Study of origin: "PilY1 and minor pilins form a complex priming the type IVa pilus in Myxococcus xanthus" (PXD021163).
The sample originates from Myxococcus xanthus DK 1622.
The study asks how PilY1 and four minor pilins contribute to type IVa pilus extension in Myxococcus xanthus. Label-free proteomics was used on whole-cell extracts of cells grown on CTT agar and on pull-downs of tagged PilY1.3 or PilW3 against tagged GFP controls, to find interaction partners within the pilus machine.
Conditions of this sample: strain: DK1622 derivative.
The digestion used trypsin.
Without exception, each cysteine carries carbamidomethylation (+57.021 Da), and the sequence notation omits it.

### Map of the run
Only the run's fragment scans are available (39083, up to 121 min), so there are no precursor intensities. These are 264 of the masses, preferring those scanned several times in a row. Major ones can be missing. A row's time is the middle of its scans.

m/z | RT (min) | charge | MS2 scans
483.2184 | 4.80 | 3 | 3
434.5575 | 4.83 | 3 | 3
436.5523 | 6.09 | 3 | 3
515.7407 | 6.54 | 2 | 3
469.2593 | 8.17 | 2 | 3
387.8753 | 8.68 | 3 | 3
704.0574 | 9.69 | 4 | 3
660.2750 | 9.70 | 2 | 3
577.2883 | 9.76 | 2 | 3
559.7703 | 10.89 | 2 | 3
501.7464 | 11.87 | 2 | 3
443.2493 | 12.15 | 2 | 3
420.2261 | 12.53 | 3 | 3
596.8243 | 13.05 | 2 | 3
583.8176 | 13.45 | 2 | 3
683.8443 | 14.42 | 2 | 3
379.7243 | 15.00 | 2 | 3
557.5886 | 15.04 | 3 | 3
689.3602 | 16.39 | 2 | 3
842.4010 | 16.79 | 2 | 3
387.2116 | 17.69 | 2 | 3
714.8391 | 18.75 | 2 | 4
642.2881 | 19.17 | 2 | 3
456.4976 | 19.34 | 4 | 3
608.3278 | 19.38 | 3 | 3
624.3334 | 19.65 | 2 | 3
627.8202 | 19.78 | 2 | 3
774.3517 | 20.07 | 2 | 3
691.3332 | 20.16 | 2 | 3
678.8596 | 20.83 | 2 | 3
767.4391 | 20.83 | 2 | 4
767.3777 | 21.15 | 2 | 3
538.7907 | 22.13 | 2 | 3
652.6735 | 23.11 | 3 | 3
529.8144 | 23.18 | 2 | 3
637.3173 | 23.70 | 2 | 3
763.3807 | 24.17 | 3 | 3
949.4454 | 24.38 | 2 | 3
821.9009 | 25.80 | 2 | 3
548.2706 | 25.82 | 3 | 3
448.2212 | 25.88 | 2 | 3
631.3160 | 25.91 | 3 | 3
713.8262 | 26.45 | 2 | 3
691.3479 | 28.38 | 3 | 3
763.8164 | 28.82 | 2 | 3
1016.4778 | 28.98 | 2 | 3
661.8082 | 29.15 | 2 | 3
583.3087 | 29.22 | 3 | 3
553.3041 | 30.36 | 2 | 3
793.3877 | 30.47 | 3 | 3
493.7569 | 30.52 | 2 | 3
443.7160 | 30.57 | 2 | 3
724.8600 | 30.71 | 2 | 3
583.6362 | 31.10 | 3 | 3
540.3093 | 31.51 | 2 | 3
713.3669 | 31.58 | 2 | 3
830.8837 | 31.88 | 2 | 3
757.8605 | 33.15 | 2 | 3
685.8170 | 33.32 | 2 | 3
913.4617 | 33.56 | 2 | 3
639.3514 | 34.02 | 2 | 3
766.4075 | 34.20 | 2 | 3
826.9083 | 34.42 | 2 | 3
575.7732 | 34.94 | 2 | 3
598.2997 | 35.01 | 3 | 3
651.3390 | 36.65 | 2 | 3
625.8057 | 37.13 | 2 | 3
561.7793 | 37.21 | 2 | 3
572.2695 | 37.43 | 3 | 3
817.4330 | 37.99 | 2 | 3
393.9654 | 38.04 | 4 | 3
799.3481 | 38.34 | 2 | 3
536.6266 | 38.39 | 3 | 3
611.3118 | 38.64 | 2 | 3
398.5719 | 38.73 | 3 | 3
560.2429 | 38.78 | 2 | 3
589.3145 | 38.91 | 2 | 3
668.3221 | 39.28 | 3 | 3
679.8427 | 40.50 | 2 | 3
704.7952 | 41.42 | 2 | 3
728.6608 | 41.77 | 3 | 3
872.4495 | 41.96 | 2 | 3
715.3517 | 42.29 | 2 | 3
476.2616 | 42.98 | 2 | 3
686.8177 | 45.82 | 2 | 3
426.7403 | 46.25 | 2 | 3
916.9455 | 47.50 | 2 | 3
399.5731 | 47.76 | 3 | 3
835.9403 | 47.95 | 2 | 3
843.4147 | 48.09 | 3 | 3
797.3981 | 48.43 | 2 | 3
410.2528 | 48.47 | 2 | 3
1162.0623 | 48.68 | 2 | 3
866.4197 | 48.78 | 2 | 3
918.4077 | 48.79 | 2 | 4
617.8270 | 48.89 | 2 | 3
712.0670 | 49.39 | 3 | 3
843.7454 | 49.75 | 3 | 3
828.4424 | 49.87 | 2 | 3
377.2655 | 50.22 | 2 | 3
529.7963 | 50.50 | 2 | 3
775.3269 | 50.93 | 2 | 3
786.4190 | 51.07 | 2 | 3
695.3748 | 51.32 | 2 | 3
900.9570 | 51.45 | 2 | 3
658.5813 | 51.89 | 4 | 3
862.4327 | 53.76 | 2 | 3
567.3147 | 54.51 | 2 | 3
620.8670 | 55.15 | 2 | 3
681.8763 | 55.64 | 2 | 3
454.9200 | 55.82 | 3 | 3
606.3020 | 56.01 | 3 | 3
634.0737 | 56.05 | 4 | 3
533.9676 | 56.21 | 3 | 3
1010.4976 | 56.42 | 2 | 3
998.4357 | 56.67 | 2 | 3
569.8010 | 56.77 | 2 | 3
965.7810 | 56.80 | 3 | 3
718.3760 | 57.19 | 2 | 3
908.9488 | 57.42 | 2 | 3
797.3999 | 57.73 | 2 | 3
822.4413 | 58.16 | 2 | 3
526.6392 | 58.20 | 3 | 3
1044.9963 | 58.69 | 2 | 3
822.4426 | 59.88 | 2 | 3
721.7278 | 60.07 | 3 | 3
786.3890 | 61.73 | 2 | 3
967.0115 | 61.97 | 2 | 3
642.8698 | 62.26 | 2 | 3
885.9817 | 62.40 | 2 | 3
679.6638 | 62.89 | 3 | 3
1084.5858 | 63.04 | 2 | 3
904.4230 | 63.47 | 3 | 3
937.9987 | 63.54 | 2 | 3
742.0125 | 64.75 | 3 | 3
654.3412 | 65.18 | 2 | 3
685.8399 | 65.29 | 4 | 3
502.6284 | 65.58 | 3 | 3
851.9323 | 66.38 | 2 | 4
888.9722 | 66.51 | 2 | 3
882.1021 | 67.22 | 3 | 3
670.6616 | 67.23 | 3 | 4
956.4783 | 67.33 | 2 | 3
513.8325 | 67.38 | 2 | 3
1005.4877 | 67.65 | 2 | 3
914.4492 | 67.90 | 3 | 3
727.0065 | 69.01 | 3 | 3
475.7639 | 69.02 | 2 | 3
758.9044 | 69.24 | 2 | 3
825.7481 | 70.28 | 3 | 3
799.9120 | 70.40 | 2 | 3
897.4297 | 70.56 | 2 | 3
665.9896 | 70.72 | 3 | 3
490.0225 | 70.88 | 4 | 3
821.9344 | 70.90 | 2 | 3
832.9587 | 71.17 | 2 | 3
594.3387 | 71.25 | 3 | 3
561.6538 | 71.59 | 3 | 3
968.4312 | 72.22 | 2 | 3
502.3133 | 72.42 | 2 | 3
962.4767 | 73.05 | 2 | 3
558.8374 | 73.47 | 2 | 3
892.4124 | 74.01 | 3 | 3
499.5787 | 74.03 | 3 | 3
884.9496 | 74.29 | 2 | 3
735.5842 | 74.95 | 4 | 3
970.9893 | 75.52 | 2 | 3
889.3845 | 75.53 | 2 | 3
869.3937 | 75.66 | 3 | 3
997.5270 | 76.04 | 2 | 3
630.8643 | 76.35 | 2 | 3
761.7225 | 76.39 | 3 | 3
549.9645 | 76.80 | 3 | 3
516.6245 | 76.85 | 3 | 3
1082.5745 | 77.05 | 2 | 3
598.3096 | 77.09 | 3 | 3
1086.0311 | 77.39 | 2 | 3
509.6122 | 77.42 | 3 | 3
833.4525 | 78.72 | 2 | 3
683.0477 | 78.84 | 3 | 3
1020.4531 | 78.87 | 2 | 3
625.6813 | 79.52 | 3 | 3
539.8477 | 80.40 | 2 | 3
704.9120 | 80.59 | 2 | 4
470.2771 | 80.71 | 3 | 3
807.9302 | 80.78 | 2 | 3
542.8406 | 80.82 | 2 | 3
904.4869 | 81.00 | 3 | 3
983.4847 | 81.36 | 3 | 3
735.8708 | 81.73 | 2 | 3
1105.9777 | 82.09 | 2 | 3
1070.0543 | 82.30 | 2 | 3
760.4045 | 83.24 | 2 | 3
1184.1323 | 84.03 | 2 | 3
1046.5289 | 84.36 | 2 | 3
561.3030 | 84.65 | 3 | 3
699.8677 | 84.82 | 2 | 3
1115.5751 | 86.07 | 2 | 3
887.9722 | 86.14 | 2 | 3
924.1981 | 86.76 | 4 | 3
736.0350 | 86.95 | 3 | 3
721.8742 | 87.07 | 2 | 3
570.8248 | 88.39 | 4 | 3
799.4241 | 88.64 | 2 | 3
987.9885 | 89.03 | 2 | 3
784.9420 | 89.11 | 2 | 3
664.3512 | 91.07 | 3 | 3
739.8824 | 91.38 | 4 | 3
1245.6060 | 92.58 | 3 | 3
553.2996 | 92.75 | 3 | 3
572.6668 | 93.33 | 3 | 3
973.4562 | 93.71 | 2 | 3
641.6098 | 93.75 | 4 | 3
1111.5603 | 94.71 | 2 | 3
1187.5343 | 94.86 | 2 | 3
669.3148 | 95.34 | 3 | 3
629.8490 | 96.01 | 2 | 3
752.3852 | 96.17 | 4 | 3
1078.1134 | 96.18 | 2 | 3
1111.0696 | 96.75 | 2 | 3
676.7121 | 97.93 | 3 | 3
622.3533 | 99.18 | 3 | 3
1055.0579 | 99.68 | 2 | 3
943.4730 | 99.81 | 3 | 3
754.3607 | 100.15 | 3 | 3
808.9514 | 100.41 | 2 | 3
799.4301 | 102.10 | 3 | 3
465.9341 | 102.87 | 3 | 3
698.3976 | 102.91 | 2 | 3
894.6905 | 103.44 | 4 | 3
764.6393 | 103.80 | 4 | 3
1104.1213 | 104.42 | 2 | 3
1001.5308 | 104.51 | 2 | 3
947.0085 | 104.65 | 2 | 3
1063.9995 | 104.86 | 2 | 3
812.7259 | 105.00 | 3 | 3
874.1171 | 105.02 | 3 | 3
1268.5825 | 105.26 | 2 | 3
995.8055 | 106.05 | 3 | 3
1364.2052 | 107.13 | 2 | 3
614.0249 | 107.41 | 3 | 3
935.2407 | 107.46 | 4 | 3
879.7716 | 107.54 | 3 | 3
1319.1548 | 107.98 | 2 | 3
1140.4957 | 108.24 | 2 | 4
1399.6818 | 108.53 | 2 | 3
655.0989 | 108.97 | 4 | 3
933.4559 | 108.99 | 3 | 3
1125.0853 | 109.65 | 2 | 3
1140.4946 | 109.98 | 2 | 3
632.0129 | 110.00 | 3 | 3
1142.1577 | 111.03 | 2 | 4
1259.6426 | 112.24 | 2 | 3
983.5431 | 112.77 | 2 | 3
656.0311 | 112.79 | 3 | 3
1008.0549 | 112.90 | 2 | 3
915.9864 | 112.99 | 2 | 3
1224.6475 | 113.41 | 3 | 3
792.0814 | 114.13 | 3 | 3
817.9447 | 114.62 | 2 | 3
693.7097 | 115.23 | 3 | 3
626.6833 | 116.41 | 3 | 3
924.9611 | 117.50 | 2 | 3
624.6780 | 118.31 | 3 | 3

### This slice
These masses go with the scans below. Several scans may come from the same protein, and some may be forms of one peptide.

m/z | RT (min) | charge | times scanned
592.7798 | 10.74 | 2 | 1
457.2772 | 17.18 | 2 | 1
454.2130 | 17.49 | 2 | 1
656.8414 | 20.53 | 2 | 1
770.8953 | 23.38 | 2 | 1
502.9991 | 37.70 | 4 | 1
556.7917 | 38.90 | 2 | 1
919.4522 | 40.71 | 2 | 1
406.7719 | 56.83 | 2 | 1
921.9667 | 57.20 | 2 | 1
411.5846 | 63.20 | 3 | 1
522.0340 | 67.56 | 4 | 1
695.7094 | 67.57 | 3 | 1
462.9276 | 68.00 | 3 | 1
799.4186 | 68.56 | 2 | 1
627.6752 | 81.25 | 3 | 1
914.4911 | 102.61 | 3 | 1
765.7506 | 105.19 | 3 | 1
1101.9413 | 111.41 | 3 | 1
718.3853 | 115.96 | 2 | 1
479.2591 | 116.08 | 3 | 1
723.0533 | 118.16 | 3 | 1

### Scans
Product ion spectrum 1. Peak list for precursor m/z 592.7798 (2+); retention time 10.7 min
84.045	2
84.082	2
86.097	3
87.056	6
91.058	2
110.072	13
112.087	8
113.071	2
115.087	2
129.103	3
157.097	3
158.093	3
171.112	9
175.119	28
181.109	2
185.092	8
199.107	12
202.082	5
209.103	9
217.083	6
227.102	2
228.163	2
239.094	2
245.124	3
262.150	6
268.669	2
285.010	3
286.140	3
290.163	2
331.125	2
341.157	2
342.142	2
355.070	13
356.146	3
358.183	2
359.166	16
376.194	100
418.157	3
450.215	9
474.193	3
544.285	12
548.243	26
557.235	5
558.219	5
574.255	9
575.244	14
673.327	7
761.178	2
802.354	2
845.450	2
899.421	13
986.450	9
Explained peaks:
175.119: y1 +R
544.285: y5
673.327: y6 +E
899.421: y8 +PE
450.215: y8++
986.450: y9 +S
199.107: b2 +TP
286.140: b3 +S
158.093: y1-NH3
171.112: a2
356.146: internal-PEE
84.045: imm. E-H2O
112.087: imm. R-NH3
Likeliest peptide: TPSPEEPSQGR (prob. 0.99)

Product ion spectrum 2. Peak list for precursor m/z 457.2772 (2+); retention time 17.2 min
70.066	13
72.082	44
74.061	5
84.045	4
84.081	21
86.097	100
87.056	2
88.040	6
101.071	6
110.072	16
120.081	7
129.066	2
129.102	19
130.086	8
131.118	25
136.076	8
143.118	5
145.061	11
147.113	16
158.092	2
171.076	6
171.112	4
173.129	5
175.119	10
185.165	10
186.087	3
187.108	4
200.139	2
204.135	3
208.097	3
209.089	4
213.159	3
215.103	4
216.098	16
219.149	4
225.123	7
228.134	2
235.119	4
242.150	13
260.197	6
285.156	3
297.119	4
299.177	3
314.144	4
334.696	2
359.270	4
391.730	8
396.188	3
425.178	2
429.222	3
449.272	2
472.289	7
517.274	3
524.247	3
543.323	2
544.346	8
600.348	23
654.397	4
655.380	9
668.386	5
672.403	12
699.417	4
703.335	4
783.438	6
Explained peaks:
147.113: y1 +K
260.197: y2 +L
544.346: y5 +GQV
672.403: y6 +Q
242.150: b2 +LQ
129.102: y1-H2O
130.086: y1-NH3
655.380: y6-NH3
783.438: y7-NH3
225.123: b2-NH3
158.092: internal-QG-CO
185.165: internal-VL-CO
186.087: internal-QG
200.139: internal-QV-CO
213.159: internal-VL
228.134: internal-QV
285.156: internal-GQV
314.144: internal-QQG
72.082: imm. V
84.045: imm. Q-NH3
84.081: imm. K-NH3
86.097: imm. L/I
101.071: imm. Q
Likeliest peptide: LQQGQVLK (prob. 0.99)
Another precursor seems to contribute: SGAVGAPTVR, 2+, precursor 457.76. Ions: b2 145.061, y1 175.119, b3 216.098, y4 472.289, y5 543.323, y6 600.348, y7 699.417

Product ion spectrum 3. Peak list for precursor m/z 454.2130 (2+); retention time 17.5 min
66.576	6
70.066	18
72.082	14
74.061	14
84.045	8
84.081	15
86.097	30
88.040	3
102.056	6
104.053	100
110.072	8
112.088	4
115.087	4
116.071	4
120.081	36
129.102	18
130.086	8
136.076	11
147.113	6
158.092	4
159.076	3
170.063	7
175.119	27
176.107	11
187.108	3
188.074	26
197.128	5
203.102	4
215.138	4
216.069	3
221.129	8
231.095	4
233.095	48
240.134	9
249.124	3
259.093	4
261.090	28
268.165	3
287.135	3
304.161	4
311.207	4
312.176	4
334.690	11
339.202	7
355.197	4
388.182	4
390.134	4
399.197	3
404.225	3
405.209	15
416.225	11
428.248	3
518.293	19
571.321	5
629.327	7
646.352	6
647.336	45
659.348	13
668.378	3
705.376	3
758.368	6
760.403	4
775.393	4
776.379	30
Explained peaks:
175.119: y1 +R
304.161: y2 +E
405.209: y3 +T
518.293: y4 +L
647.336: y5 +E
776.379: y6 +E
261.090: b2 +ME
390.134: b3 +E
158.092: y1-NH3
287.135: y2-NH3
388.182: y3-NH3
629.327: y5-H2O
758.368: y6-H2O
233.095: a2
197.128: internal-LT-H2O
203.102: internal-TE-CO
215.138: internal-LT
231.095: internal-TE
259.093: internal-EE
74.061: imm. T
84.045: imm. E-H2O
86.097: imm. L/I
102.056: imm. E
104.053: imm. M
112.088: imm. R-NH3
Likeliest peptide: MEELTER (prob. 0.99)

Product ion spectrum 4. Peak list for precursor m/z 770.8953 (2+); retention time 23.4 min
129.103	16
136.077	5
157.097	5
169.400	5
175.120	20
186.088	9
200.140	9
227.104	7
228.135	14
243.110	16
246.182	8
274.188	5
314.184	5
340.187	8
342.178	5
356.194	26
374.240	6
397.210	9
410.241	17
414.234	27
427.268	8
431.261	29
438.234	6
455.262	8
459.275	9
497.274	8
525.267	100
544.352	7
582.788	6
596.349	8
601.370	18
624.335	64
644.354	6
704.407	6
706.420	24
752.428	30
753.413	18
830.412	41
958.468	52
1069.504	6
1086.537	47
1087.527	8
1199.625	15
Explained peaks:
175.120: y1 +R
274.188: y2 +V
459.275: y4 +NA
644.354: y6 +NA
830.412: y8 +GE
958.468: y9 +Q
1086.537: y10 +Q
1199.625: y11 +L
157.097: b2 +VG
228.135: b3 +A
342.178: b4 +N
455.262: b5 +L
1069.504: y10-NH3
438.234: b5-NH3
129.103: a2
200.140: a3
314.184: a4
427.268: a5
243.110: internal-GAN
356.194: internal-NLQ
Likeliest peptide: VGANLQQGENANAVR (prob. 0.99)

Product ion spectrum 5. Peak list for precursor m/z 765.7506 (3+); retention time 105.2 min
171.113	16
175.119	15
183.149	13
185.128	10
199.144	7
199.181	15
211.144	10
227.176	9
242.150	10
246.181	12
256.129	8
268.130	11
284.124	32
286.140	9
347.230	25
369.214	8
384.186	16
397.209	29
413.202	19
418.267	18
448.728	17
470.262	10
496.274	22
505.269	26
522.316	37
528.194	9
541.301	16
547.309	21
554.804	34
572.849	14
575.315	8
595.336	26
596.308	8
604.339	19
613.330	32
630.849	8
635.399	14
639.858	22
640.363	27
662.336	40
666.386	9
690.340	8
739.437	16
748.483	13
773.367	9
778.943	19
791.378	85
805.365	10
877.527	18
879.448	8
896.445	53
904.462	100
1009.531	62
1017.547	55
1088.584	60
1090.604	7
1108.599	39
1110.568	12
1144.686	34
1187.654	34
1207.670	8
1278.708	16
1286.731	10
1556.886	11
Explained peaks:
246.181: y2 +VK
347.230: y3 +T
418.267: y4 +A
547.309: y5 +E
662.336: y6 +D
791.378: y7 +E
904.462: y8 +I
1017.547: y9 +L
1088.584: y10 +A
1187.654: y11 +V
1286.731: y12 +V
613.330: b6
896.445: b9 +PGE
448.728: b9++
1009.531: b10 +I
505.269: b10++
1108.599: b11 +V
554.804: b11++
1207.670: b12 +V
604.339: b12++
1278.708: b13 +A
639.858: b13++
773.367: y7-H2O
397.209: b4-NH3
596.308: b6-NH3
595.336: b12-H2O++
630.849: b13-H2O++
171.113: internal-VA
185.128: internal-AL
199.144: internal-VV
199.181: internal-LI-CO
227.176: internal-LI
256.129: internal-PSA
268.130: internal-TPS-H2O
284.124: internal-PGE
286.140: internal-TPS
384.186: internal-PSAQ
496.274: internal-PGEIV
640.363: b13++ isotope
Likeliest peptide: KTPSAQPGEIVVALIEDEATVK (prob. 0.99)

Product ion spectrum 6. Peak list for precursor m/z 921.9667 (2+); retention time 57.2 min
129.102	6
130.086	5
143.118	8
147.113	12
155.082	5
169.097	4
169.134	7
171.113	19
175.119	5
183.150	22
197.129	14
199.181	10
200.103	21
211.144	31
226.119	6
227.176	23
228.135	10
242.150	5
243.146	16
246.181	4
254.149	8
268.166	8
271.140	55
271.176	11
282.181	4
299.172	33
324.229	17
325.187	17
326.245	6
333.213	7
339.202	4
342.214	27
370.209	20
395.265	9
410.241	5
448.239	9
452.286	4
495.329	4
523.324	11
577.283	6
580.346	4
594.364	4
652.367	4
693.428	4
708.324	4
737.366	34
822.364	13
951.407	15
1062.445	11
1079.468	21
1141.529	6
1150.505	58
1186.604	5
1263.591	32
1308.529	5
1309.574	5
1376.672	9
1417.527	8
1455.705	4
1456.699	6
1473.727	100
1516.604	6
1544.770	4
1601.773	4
Explained peaks:
147.113: y1 +K
246.181: y2 +V
333.213: y3 +S
448.239: y4 +D
577.283: y5 +E
708.324: y6 +M
822.364: y7 +N
951.407: y8 +E
1079.468: y9 +Q
1150.505: y10 +A
1263.591: y11 +L
1376.672: y12 +L
1473.727: y13 +P
737.366: y13++
1544.770: y14 +A
1601.773: y15 +G
171.113: b2 +VA
242.150: b3 +A
299.172: b4 +G
370.209: b5 +A
580.346: b7 +PL
693.428: b8 +L
129.102: y1-H2O
130.086: y1-NH3
1062.445: y9-NH3
1455.705: y13-H2O
1456.699: y13-NH3
143.118: a2
271.176: a4
342.214: a5
169.097: internal-AP
183.150: internal-PL-CO
199.181: internal-LL-CO
200.103: internal-AQ
211.144: internal-PL
226.119: internal-GAP
227.176: internal-LL
271.140: internal-AAGA
282.181: internal-APL
324.229: internal-PLL
339.202: internal-GAPL
395.265: internal-APLL
523.324: internal-PLLAQ
652.367: internal-PLLAQE
Likeliest peptide: VAAGAPLLAQENMEDSVK (prob. 0.99)

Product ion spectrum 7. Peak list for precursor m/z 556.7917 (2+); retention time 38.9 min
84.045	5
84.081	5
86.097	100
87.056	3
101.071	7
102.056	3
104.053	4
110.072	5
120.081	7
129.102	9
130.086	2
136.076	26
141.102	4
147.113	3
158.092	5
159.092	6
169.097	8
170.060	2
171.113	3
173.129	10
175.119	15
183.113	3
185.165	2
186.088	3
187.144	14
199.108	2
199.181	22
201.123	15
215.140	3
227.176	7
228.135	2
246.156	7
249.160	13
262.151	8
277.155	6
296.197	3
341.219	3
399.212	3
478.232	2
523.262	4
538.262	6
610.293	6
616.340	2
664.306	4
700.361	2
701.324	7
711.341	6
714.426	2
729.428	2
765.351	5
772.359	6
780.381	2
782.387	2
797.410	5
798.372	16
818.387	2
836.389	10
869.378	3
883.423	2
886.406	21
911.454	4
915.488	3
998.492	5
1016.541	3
Explained peaks:
175.119: y1 +R
246.156: y2 +A
538.262: y4 +YE
701.324: y5 +Y
772.359: y6 +A
886.406: y7 +N
227.176: b2 +LL
341.219: b3 +N
158.092: y1-NH3
869.378: y7-NH3
199.181: a2
186.088: internal-NA
228.135: internal-LN
84.045: imm. E-H2O
86.097: imm. L/I
87.056: imm. N
102.056: imm. E
136.076: imm. Y
Likeliest peptide: LLNAYYEAR (prob. 0.99)

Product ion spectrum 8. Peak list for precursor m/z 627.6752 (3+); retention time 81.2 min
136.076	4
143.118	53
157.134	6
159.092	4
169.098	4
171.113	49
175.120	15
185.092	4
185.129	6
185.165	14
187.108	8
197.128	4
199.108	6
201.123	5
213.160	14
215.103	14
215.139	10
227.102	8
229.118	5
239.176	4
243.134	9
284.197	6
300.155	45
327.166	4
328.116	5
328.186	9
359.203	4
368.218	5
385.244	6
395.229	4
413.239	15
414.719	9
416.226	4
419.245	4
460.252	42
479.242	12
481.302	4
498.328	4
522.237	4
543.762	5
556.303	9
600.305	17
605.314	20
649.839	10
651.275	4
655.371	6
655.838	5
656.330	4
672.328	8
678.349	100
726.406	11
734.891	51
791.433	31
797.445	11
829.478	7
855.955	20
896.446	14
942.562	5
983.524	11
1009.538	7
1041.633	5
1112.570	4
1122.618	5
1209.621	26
Explained peaks:
175.120: y1 +R
359.203: y3 +PS
460.252: y4 +T
672.328: y6 +PD
414.719: y7++ +R
479.242: y8++ +E
543.762: y9++ +E
600.305: y10++ +L
649.839: y11++ +V
678.349: y12++ +G
734.891: y13++ +L
791.433: y14++ +L
855.955: y15++ +E
171.113: b2 +GL
300.155: b3 +E
413.239: b4 +L
395.229: b4-H2O
143.118: a2
385.244: a4
185.092: internal-PS
185.165: internal-VL-CO
199.108: internal-TP
213.160: internal-VL
215.139: internal-LE-CO
243.134: internal-LE
284.197: internal-LLG
Likeliest peptide: GLELLGVLEERPDTPSR (prob. 0.99)
Another precursor seems to contribute: VDLAATTPEWAAVHMLR, 3+, precursor 627.66. Ions: b2 215.103, b3 328.186, y3 419.245, y4 556.303, y5 655.371, y6 726.406, y7 797.445, y8 983.524, y9 1112.570, y10 1209.621

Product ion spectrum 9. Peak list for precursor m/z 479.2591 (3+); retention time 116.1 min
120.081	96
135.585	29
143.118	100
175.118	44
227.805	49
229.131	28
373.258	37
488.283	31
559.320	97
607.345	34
Explained peaks:
175.118: y1 +R
373.258: y3 +VV
488.283: y4 +D
559.320: y5 +A
143.118: a2
120.081: imm. F
Likeliest peptide: GLELMSFVADVVR (prob. 0.90)

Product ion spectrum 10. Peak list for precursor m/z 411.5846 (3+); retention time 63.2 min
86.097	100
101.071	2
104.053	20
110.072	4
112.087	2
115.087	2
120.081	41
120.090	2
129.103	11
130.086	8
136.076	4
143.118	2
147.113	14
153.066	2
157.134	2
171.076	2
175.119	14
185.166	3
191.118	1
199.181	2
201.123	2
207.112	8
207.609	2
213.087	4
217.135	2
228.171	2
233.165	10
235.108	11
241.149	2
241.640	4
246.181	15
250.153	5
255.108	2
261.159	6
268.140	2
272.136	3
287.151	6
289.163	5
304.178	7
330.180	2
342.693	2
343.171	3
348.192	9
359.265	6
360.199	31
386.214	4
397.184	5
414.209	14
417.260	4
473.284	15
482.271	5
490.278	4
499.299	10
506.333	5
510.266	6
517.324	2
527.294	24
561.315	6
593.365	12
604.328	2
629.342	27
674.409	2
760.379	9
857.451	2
Explained peaks:
147.113: y1 +K
246.181: y2 +V
359.265: y3 +I
506.333: y4 +F
593.365: y5 +S
414.209: b3 +QRE
207.609: b3++
527.294: b4 +I
129.103: y1-H2O
130.086: y1-NH3
228.171: y2-H2O
268.140: b2-NH3
397.184: b3-NH3
510.266: b4-NH3
857.451: b7-NH3
101.071: a1
386.214: a3
499.299: a4
201.123: internal-LS
207.112: internal-SF-CO
233.165: internal-FI-CO
235.108: internal-SF
261.159: internal-FI
330.180: internal-LSF-H2O
348.192: internal-LSF
86.097: imm. L/I
112.087: imm. R-NH3
120.081: imm. F
Likeliest peptide: QREILSFIVK (prob. 0.99)
Another precursor seems to contribute: FRIPDMLANR, 3+, precursor 411.56. Ions: y1 175.119, y2 289.163, b2 304.178, y3 360.199, b3 417.260, y4 473.284, y5 604.328, b5 629.342, b6 760.379

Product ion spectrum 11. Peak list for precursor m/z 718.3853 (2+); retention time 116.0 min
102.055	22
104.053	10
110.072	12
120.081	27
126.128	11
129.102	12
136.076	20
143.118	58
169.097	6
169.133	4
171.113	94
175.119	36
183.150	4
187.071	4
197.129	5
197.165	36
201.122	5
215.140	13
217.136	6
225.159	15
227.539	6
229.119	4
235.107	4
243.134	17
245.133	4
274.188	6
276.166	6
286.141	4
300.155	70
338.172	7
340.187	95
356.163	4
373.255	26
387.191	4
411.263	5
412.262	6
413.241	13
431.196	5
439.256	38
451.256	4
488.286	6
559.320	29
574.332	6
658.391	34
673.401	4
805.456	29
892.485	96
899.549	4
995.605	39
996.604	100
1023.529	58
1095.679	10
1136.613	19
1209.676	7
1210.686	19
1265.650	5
Same neutral mass as scan 9, at another charge and at about the same time. The peaks in common include scan 9's y1, y3, y4 and y5.
Explained peaks:
175.119: y1 +R
274.188: y2 +V
373.255: y3 +V
488.286: y4 +D
559.320: y5 +A
658.391: y6 +V
805.456: y7 +F
892.485: y8 +S
1023.529: y9 +M
1136.613: y10 +L
1265.650: y11 +E
171.113: b2 +GL
300.155: b3 +E
413.241: b4 +L
143.118: a2
187.071: internal-AD
215.140: internal-LE-CO
217.136: internal-LM-CO
235.107: internal-SF
243.134: internal-LE
245.133: internal-LM
286.141: internal-VAD
102.055: imm. E
104.053: imm. M
120.081: imm. F
Likeliest peptide: GLELMSFVADVVR (prob. 0.99)

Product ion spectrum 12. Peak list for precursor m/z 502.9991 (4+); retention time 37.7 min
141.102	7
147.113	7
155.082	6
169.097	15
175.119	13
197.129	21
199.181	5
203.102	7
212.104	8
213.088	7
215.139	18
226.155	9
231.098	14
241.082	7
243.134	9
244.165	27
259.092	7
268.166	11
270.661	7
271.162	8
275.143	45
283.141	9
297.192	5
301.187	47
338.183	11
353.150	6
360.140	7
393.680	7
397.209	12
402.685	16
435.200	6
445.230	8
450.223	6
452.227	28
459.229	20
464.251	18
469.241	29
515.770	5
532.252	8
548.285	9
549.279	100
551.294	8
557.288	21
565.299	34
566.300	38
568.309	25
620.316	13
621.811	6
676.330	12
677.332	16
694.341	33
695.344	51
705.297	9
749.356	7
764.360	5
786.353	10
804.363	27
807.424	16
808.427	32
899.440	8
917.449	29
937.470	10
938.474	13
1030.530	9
Explained peaks:
175.119: y1 +R
338.183: y2 +Y
452.227: y3 +N
549.279: y4 +P
275.143: y4++
620.316: y5 +A
749.356: y6 +E
705.297: b6
353.150: b6++
804.363: b7 +V
402.685: b7++
917.449: b8 +I
459.229: b8++
1030.530: b9 +I
515.770: b9++
566.300: b10++ +T
695.344: b12++ +EE
532.252: y4-NH3
435.200: b4-H2O
786.353: b7-H2O
393.680: b7-H2O++
899.440: b8-H2O
450.223: b8-H2O++
557.288: b10-H2O++
621.811: b11-H2O++
141.102: internal-AP-CO
169.097: internal-AP
197.129: internal-IT-H2O
203.102: internal-TE-CO
212.104: internal-PN
213.088: internal-TE-H2O
215.139: internal-IT
231.098: internal-TE
241.082: internal-EE-H2O
259.092: internal-EE
283.141: internal-APN
360.140: internal-TEE
Likeliest peptide: ESHVHDVIITEEAPNYR (prob. 0.99)
Another precursor seems to contribute: GDKPAVELETYGPK, 3+, precursor 501.93. Ions: y1 147.113, y2 244.165, y3 301.187, y4 464.251, b5 469.241, y5 565.299, b6 568.309, y6 694.341, y7 807.424

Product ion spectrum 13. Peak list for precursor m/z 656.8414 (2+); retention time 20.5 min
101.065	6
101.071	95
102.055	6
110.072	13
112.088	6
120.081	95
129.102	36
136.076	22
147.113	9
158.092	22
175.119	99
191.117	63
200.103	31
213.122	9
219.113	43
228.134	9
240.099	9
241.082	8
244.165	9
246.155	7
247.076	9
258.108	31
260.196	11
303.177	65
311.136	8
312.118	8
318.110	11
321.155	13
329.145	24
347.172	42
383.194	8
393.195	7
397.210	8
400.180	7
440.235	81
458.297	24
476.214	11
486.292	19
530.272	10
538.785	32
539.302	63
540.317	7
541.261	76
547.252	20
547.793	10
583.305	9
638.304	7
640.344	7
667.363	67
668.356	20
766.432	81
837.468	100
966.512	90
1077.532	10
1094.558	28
Explained peaks:
175.119: y1 +R
246.155: y2 +A
303.177: y3 +G
440.235: y4 +H
539.302: y5 +V
667.363: y6 +Q
766.432: y7 +V
837.468: y8 +A
966.512: y9 +E
1094.558: y10 +Q
547.793: y10++
583.305: y11++ +A
219.113: b2 +FA
347.172: b3 +Q
476.214: b4 +E
547.252: b5 +A
158.092: y1-NH3
1077.532: y10-NH3
538.785: y10-H2O++
191.117: a2
200.103: internal-AQ
228.134: internal-VQ
240.099: internal-QE-H2O
258.108: internal-QE
311.136: internal-AQE-H2O
329.145: internal-AQE
400.180: internal-AQEA
101.071: imm. Q
102.055: imm. E
110.072: imm. H
112.088: imm. R-NH3
120.081: imm. F
Likeliest peptide: FAQEAVQVHGAR (prob. 0.99)

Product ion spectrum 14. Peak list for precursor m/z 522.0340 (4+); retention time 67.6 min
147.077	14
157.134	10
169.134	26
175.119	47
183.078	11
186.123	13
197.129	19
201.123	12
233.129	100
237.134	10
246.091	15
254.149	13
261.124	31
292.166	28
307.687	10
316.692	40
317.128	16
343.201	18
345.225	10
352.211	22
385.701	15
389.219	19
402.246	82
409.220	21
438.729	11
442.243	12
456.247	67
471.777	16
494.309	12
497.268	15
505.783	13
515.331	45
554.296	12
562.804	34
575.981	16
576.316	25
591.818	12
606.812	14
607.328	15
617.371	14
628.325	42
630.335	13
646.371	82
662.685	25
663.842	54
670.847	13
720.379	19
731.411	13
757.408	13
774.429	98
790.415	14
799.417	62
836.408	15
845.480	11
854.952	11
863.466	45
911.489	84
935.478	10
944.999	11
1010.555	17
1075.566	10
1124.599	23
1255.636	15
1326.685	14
Explained peaks:
175.119: y1 +R
345.225: y3 +GI
402.246: y4 +G
515.331: y5 +L
646.371: y6 +M
774.429: y7 +Q
911.489: y8 +H
456.247: y8++
1010.555: y9 +V
505.783: y9++
1124.599: y10 +N
562.804: y10++
1255.636: y11 +M
628.325: y11++
1326.685: y12 +A
663.842: y12++
799.417: y15++ +GTL
863.466: y16++ +K
575.981: y16+++
944.999: y17++ +Y
630.335: y17+++
662.685: y18+++ +P
197.129: b2 +VP
1075.566: b10
720.379: b13++ +VHQ
757.408: y7-NH3
497.268: y9-NH3++
790.415: y15-H2O++
854.952: y16-NH3++
169.134: a2
186.123: internal-KG
233.129: internal-PY-CO
237.134: internal-VH
246.091: internal-MN
261.124: internal-PY
292.166: internal-YK
317.128: internal-AMN
343.201: internal-GTLA
389.219: internal-PYK
576.316: y16+++ isotope
Likeliest peptide: VPYKGTLAMNVHQMLGGIR (prob. 0.99)

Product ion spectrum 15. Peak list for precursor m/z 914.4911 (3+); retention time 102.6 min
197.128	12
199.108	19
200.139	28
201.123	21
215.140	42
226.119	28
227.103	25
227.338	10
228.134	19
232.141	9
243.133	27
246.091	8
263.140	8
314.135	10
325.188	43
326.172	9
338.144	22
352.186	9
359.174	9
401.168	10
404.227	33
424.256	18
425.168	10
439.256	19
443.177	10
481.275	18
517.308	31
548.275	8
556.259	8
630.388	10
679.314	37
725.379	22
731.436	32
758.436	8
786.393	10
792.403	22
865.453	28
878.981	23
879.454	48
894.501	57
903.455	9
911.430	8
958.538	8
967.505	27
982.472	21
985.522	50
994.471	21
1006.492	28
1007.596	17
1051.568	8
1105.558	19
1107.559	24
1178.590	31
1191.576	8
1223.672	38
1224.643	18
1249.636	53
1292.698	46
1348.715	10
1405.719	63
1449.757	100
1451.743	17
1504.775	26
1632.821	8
Explained peaks:
232.141: y2 +GR
404.227: y4 +AT
517.308: y5 +L
630.388: y6 +L
731.436: y7 +T
894.501: y8 +Y
1007.596: y9 +I
1223.672: y11 +SE
1449.757: y13 +PE
725.379: y13++
878.981: y16++ +PPL
243.133: b2 +EI
985.522: b9
1292.698: b12 +PPL
326.172: b3-H2O
439.256: b4-H2O
967.505: b9-H2O
215.140: a2
199.108: internal-PT
227.103: internal-PE
314.135: internal-PES
401.168: internal-PTSD
443.177: internal-PESE
556.259: internal-PESEI
Likeliest peptide: EITLKPTSDPPLPESEIYTLLATGR (prob. 0.90)
Another precursor seems to contribute: VPQVGVAAIDWAVFGSGR, 2+, precursor 914.98. Ions: b2 197.128, b3 325.188, b4 424.256, b5 481.275, y9 994.471, y10 1107.559, y11 1178.590, y12 1249.636, y14 1405.719

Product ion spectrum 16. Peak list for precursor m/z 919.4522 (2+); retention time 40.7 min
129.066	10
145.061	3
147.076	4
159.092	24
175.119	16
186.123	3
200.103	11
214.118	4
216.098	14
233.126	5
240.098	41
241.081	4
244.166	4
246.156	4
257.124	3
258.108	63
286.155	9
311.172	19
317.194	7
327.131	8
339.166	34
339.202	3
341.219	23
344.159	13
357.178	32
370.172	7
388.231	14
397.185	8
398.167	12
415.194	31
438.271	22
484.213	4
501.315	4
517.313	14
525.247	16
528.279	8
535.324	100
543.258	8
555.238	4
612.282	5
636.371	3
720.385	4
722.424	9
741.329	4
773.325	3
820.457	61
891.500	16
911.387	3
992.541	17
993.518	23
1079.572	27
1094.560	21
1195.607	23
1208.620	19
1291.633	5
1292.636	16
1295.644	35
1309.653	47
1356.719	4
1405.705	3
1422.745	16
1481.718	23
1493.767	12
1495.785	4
Explained peaks:
244.166: y2 +PK
341.219: y3 +P
438.271: y4 +P
535.324: y5 +P
636.371: y6 +T
820.457: y8 +PS
891.500: y9 +A
992.541: y10 +T
1079.572: y11 +S
1208.620: y12 +E
1295.644: y13 +S
1481.718: y14 +W
258.108: b2 +EQ
357.178: b3 +V
543.258: b4 +W
240.098: b2-H2O
241.081: b2-NH3
339.166: b3-H2O
525.247: b4-H2O
612.282: b5-H2O
741.329: b6-H2O
286.155: internal-VW
159.092: imm. W
Likeliest peptide: EQVWSESTAPSTPPPPK (prob. 0.99)

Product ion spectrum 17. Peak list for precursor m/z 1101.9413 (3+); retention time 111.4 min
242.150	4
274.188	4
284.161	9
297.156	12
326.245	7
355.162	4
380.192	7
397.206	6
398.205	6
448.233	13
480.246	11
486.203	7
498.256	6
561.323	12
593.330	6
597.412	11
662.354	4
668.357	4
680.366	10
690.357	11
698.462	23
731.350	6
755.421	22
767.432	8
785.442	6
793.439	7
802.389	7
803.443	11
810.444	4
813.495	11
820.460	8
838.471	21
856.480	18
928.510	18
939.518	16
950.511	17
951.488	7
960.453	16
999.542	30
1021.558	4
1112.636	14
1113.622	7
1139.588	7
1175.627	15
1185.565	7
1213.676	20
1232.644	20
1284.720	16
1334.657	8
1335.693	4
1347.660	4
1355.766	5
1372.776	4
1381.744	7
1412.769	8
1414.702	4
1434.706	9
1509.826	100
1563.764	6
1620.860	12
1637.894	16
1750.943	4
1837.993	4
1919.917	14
Explained peaks:
274.188: y2 +VR
597.412: y5 +PLL
698.462: y6 +T
813.495: y7 +D
928.510: y8 +D
999.542: y9 +A
1112.636: y10 +L
1213.676: y11 +T
1284.720: y12 +A
1355.766: y13 +A
1412.769: y14 +G
1509.826: y15 +P
755.421: y15++
1637.894: y16 +Q
1750.943: y17 +I
1837.993: y18 +S
326.245: b3 +VLL
785.442: b8
856.480: b9 +A
1139.588: b12 +PGE
1620.860: y16-NH3
810.444: y16-H2O++
767.432: b8-H2O
838.471: b9-H2O
1335.693: b14-H2O
242.150: internal-IQ
297.156: internal-PGAA
355.162: internal-APGE
397.206: internal-PGEL
398.205: internal-PGAAT
498.256: internal-PGELT
Likeliest peptide: VLLAEGTTAPGELTLSIQPGAATLADDTPLLVR (prob. 0.99)

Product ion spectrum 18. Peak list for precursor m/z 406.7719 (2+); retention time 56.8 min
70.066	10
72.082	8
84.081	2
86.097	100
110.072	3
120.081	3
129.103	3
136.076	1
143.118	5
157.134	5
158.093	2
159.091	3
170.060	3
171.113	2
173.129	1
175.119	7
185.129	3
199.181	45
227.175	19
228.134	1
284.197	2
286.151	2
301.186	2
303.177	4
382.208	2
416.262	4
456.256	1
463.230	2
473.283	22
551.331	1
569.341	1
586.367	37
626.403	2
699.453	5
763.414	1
Explained peaks:
175.119: y1 +R
303.177: y3 +GA
416.262: y4 +L
473.283: y5 +G
586.367: y6 +L
699.453: y7 +L
227.175: b2 +LL
158.093: y1-NH3
286.151: y3-NH3
456.256: y5-NH3
569.341: y6-NH3
199.181: a2
143.118: internal-LG-CO
171.113: internal-LG
228.134: internal-GLG
284.197: internal-LLG
86.097: imm. L/I
Likeliest peptide: LLLGLGAR (prob. 0.99)

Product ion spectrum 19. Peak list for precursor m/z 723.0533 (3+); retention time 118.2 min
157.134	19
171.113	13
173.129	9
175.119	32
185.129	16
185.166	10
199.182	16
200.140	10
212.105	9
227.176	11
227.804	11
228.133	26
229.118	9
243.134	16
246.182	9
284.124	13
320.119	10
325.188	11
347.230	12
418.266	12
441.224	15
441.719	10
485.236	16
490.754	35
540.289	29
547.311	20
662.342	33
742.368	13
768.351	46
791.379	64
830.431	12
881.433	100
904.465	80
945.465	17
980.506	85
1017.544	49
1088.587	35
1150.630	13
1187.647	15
Compared with scan 5, the neutral mass is about 128.09 Da lighter. Recurring here: scan 5's y4, y5, y6, y7, y8, y9, y10 and y11. Shifted by that mass: that scan's b6 to 485.236 (b5 here), b9 to 768.351 (b8 here), b10 to 881.433 (b9 here), b11 to 980.506 (b10 here).
Explained peaks:
246.182: y2 +VK
347.230: y3 +T
418.266: y4 +A
547.311: y5 +E
662.342: y6 +D
791.379: y7 +E
904.465: y8 +I
1017.544: y9 +L
1088.587: y10 +A
1187.647: y11 +V
485.236: b5
768.351: b8 +PGE
881.433: b9 +I
980.506: b10 +V
171.113: a2
157.134: internal-AL-CO
185.129: internal-AL
199.182: internal-LI-CO
227.176: internal-LI
243.134: internal-EI
284.124: internal-PGE
Likeliest peptide: TPSAQPGEIVVALIEDEATVK (prob. 0.98)

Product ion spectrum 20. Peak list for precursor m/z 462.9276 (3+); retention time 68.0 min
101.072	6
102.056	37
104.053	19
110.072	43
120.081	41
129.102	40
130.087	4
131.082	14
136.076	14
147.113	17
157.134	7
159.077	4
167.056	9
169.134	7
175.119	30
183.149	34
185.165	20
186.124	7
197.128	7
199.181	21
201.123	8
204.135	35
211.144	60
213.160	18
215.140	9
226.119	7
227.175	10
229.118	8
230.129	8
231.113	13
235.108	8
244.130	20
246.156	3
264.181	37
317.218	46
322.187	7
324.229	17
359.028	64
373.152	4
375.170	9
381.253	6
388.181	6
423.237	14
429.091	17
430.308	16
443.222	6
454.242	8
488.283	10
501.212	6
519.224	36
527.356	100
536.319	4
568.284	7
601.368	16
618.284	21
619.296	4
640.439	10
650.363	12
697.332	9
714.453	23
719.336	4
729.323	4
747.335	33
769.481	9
Explained peaks:
147.113: y1 +K
204.135: y2 +G
317.218: y3 +L
527.356: y5 +PL
264.181: y5++
640.439: y6 +I
769.481: y7 +E
244.130: b2 +KD
388.181: b4 +SG
519.224: b5 +M
747.335: b7 +VE
129.102: y1-H2O
130.087: y1-NH3
186.124: y2-H2O
226.119: b2-H2O
501.212: b5-H2O
729.323: b7-H2O
719.336: a7
324.229: internal-IPL
375.170: internal-SGMV
381.253: internal-PLLG
102.056: imm. E
104.053: imm. M
Likeliest peptide: KDSGMVEIPLLGK (prob. 0.99)

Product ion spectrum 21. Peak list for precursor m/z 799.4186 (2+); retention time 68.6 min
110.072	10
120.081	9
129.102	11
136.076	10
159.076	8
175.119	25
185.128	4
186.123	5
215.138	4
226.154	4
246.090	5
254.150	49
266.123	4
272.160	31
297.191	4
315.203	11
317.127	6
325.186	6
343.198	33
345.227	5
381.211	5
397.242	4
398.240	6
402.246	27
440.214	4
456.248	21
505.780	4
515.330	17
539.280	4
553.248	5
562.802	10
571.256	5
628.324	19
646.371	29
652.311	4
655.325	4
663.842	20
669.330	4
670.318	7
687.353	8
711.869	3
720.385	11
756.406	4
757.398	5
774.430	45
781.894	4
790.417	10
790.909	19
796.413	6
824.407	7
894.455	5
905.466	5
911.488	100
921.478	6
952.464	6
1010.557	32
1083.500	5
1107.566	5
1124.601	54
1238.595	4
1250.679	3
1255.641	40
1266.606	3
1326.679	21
Relative to scan 14, the neutral mass is about 487.28 Da lighter. Recurring here: scan 14's y9, y9++, y10, y10++, y11, y11++, y12 and y12++.
Explained peaks:
175.119: y1 +R
345.227: y3 +GI
402.246: y4 +G
515.330: y5 +L
646.371: y6 +M
774.430: y7 +Q
911.488: y8 +H
456.248: y8++
1010.557: y9 +V
505.780: y9++
1124.601: y10 +N
562.802: y10++
1255.641: y11 +M
628.324: y11++
1326.679: y12 +A
663.842: y12++
720.385: y13++ +L
159.076: b2 +GT
272.160: b3 +L
343.198: b4 +A
687.353: b7 +MNV
824.407: b8 +H
952.464: b9 +Q
1083.500: b10 +M
757.398: y7-NH3
894.455: y8-NH3
1107.566: y10-NH3
655.325: y12-NH3++
711.869: y13-NH3++
254.150: b3-H2O
325.186: b4-H2O
571.256: b6-NH3
670.318: b7-NH3
315.203: a4
796.413: a8
790.417: prec-H2O++
790.909: prec-NH3++
185.128: internal-LA
215.138: internal-TL
246.090: internal-MN
266.123: internal-HQ
317.127: internal-AMN
110.072: imm. H
Likeliest peptide: GTLAMNVHQMLGGIR (prob. 0.99)

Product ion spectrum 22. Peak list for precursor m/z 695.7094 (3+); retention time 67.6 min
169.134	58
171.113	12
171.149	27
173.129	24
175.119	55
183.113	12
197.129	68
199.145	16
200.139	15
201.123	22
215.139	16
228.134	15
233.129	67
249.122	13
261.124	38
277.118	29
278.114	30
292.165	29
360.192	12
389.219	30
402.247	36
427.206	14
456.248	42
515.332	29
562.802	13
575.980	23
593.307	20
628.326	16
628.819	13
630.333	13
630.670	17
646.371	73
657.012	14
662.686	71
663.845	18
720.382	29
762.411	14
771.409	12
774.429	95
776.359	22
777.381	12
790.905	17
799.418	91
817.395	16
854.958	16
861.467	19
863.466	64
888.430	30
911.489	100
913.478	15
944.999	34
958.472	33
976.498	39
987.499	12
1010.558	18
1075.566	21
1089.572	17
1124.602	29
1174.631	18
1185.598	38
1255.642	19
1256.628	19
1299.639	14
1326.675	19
Same neutral mass as scan 14, in a different charge state and at about the same time. Shared peaks include scan 14's y12, y12++, y15++, y16++, y16+++, y17++, y17+++ and y18+++.
Explained peaks:
175.119: y1 +R
402.247: y4 +GGI
515.332: y5 +L
646.371: y6 +M
774.429: y7 +Q
911.489: y8 +H
456.248: y8++
1010.558: y9 +V
1124.602: y10 +N
562.802: y10++
1255.642: y11 +M
628.326: y11++
1326.675: y12 +A
663.845: y12++
799.418: y15++ +GTL
863.466: y16++ +K
575.980: y16+++
944.999: y17++ +Y
630.333: y17+++
662.686: y18+++ +P
197.129: b2 +VP
360.192: b3 +Y
1075.566: b10
1174.631: b11 +V
720.382: b13++ +HQ
790.905: y15-NH3++
854.958: y16-NH3++
777.381: b14-NH3++
169.134: a2
171.113: internal-LG
215.139: internal-TL
228.134: internal-LGG
233.129: internal-PY-CO
261.124: internal-PY
292.165: internal-YK
389.219: internal-PYK
630.670: y17+++ isotope
Likeliest peptide: VPYKGTLAMNVHQMLGGIR (prob. 0.99)
Another precursor seems to contribute: FRAQESGLSIYNINPTVAYQVHDR, 4+, precursor 695.36. Ions: y3 427.206, y6 817.395, y7 888.430, y8 987.499, b10 1089.572, y10 1185.598, y11 1299.639

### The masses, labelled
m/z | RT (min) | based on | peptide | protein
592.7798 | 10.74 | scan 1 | TPSPEEPSQGR | a variant or close relative of Translocation and assembly module TamB C-terminal domain-containing protein (A0AAE6KVN0)
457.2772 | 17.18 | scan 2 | LQQGQVLK | Response regulator (Q1D414)
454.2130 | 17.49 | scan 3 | MEELTER | lexA
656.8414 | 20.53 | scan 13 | FAQEAVQVHGAR | Response regulator (Q1D414)
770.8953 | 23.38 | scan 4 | VGANLQQGENANAVR | Translocation and assembly module TamB C-terminal domain-containing protein (A0AAE6KVN0)
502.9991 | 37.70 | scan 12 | ESHVHDVIITEEAPNYR | guaB
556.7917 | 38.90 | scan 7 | LLNAYYEAR | Response regulator (Q1D414)
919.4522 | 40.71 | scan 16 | EQVWSESTAPSTPPPPK | Response regulator (Q1D414)
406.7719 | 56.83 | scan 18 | LLLGLGAR | lexA
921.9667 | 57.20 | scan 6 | VAAGAPLLAQENMEDSVK | lexA
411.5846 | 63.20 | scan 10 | QREILSFIVK | lexA
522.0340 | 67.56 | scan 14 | VPYKGTLAMNVHQMLGGIR | guaB
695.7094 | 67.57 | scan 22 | VPYKGTLAMNVHQMLGGIR | guaB
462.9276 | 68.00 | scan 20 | KDSGMVEIPLLGK | lexA
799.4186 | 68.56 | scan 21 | GTLAMNVHQMLGGIR | guaB
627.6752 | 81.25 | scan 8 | GLELLGVLEERPDTPSR | Response regulator (Q1D414)
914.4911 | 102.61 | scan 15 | EITLKPTSDPPLPESEIYTLLATGR | Translocation and assembly module TamB C-terminal domain-containing protein (A0AAE6KVN0)
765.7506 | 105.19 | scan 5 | KTPSAQPGEIVVALIEDEATVK | lexA
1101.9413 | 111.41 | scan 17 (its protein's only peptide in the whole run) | VLLAEGTTAPGELTLSIQPGAATLADDTPLLVR | Lipoprotein (Q1DE38) (rests on one peptide)
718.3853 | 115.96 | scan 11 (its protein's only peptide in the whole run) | GLELMSFVADVVR | Frataxin family protein (Q1D1I4) (rests on one peptide)
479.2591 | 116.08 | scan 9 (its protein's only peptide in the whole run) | GLELMSFVADVVR | Frataxin family protein (Q1D1I4) (rests on one peptide)
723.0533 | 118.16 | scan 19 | TPSAQPGEIVVALIEDEATVK | lexA

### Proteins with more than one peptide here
- Scans 1, 4 and 15: 3 peptides of Translocation and assembly module TamB C-terminal domain-containing protein (BHS09_32485, A0AAE6KVN0) or of its close relatives.
- Scans 2, 7, 8, 13 and 16: 5 peptides of Response regulator (MXAN_4438, Q1D414). These scans cover residues 87-98, 189-205, 225-233, 240-247 and 433-449 of its 457 residues.
- Scans 3, 5, 6, 10, 18, 19 and 20: 7 peptides of LexA repressor (lexA, Q1D406). These scans cover residues 1-17, 74-112 and 151-172 of its 222 residues.
- Scans 12, 14, 21 and 22: 3 peptides of Inosine-5'-monophosphate dehydrogenase (guaB, Q1D5W4). These scans cover residues 419-437 and 467-483 of its 485 residues.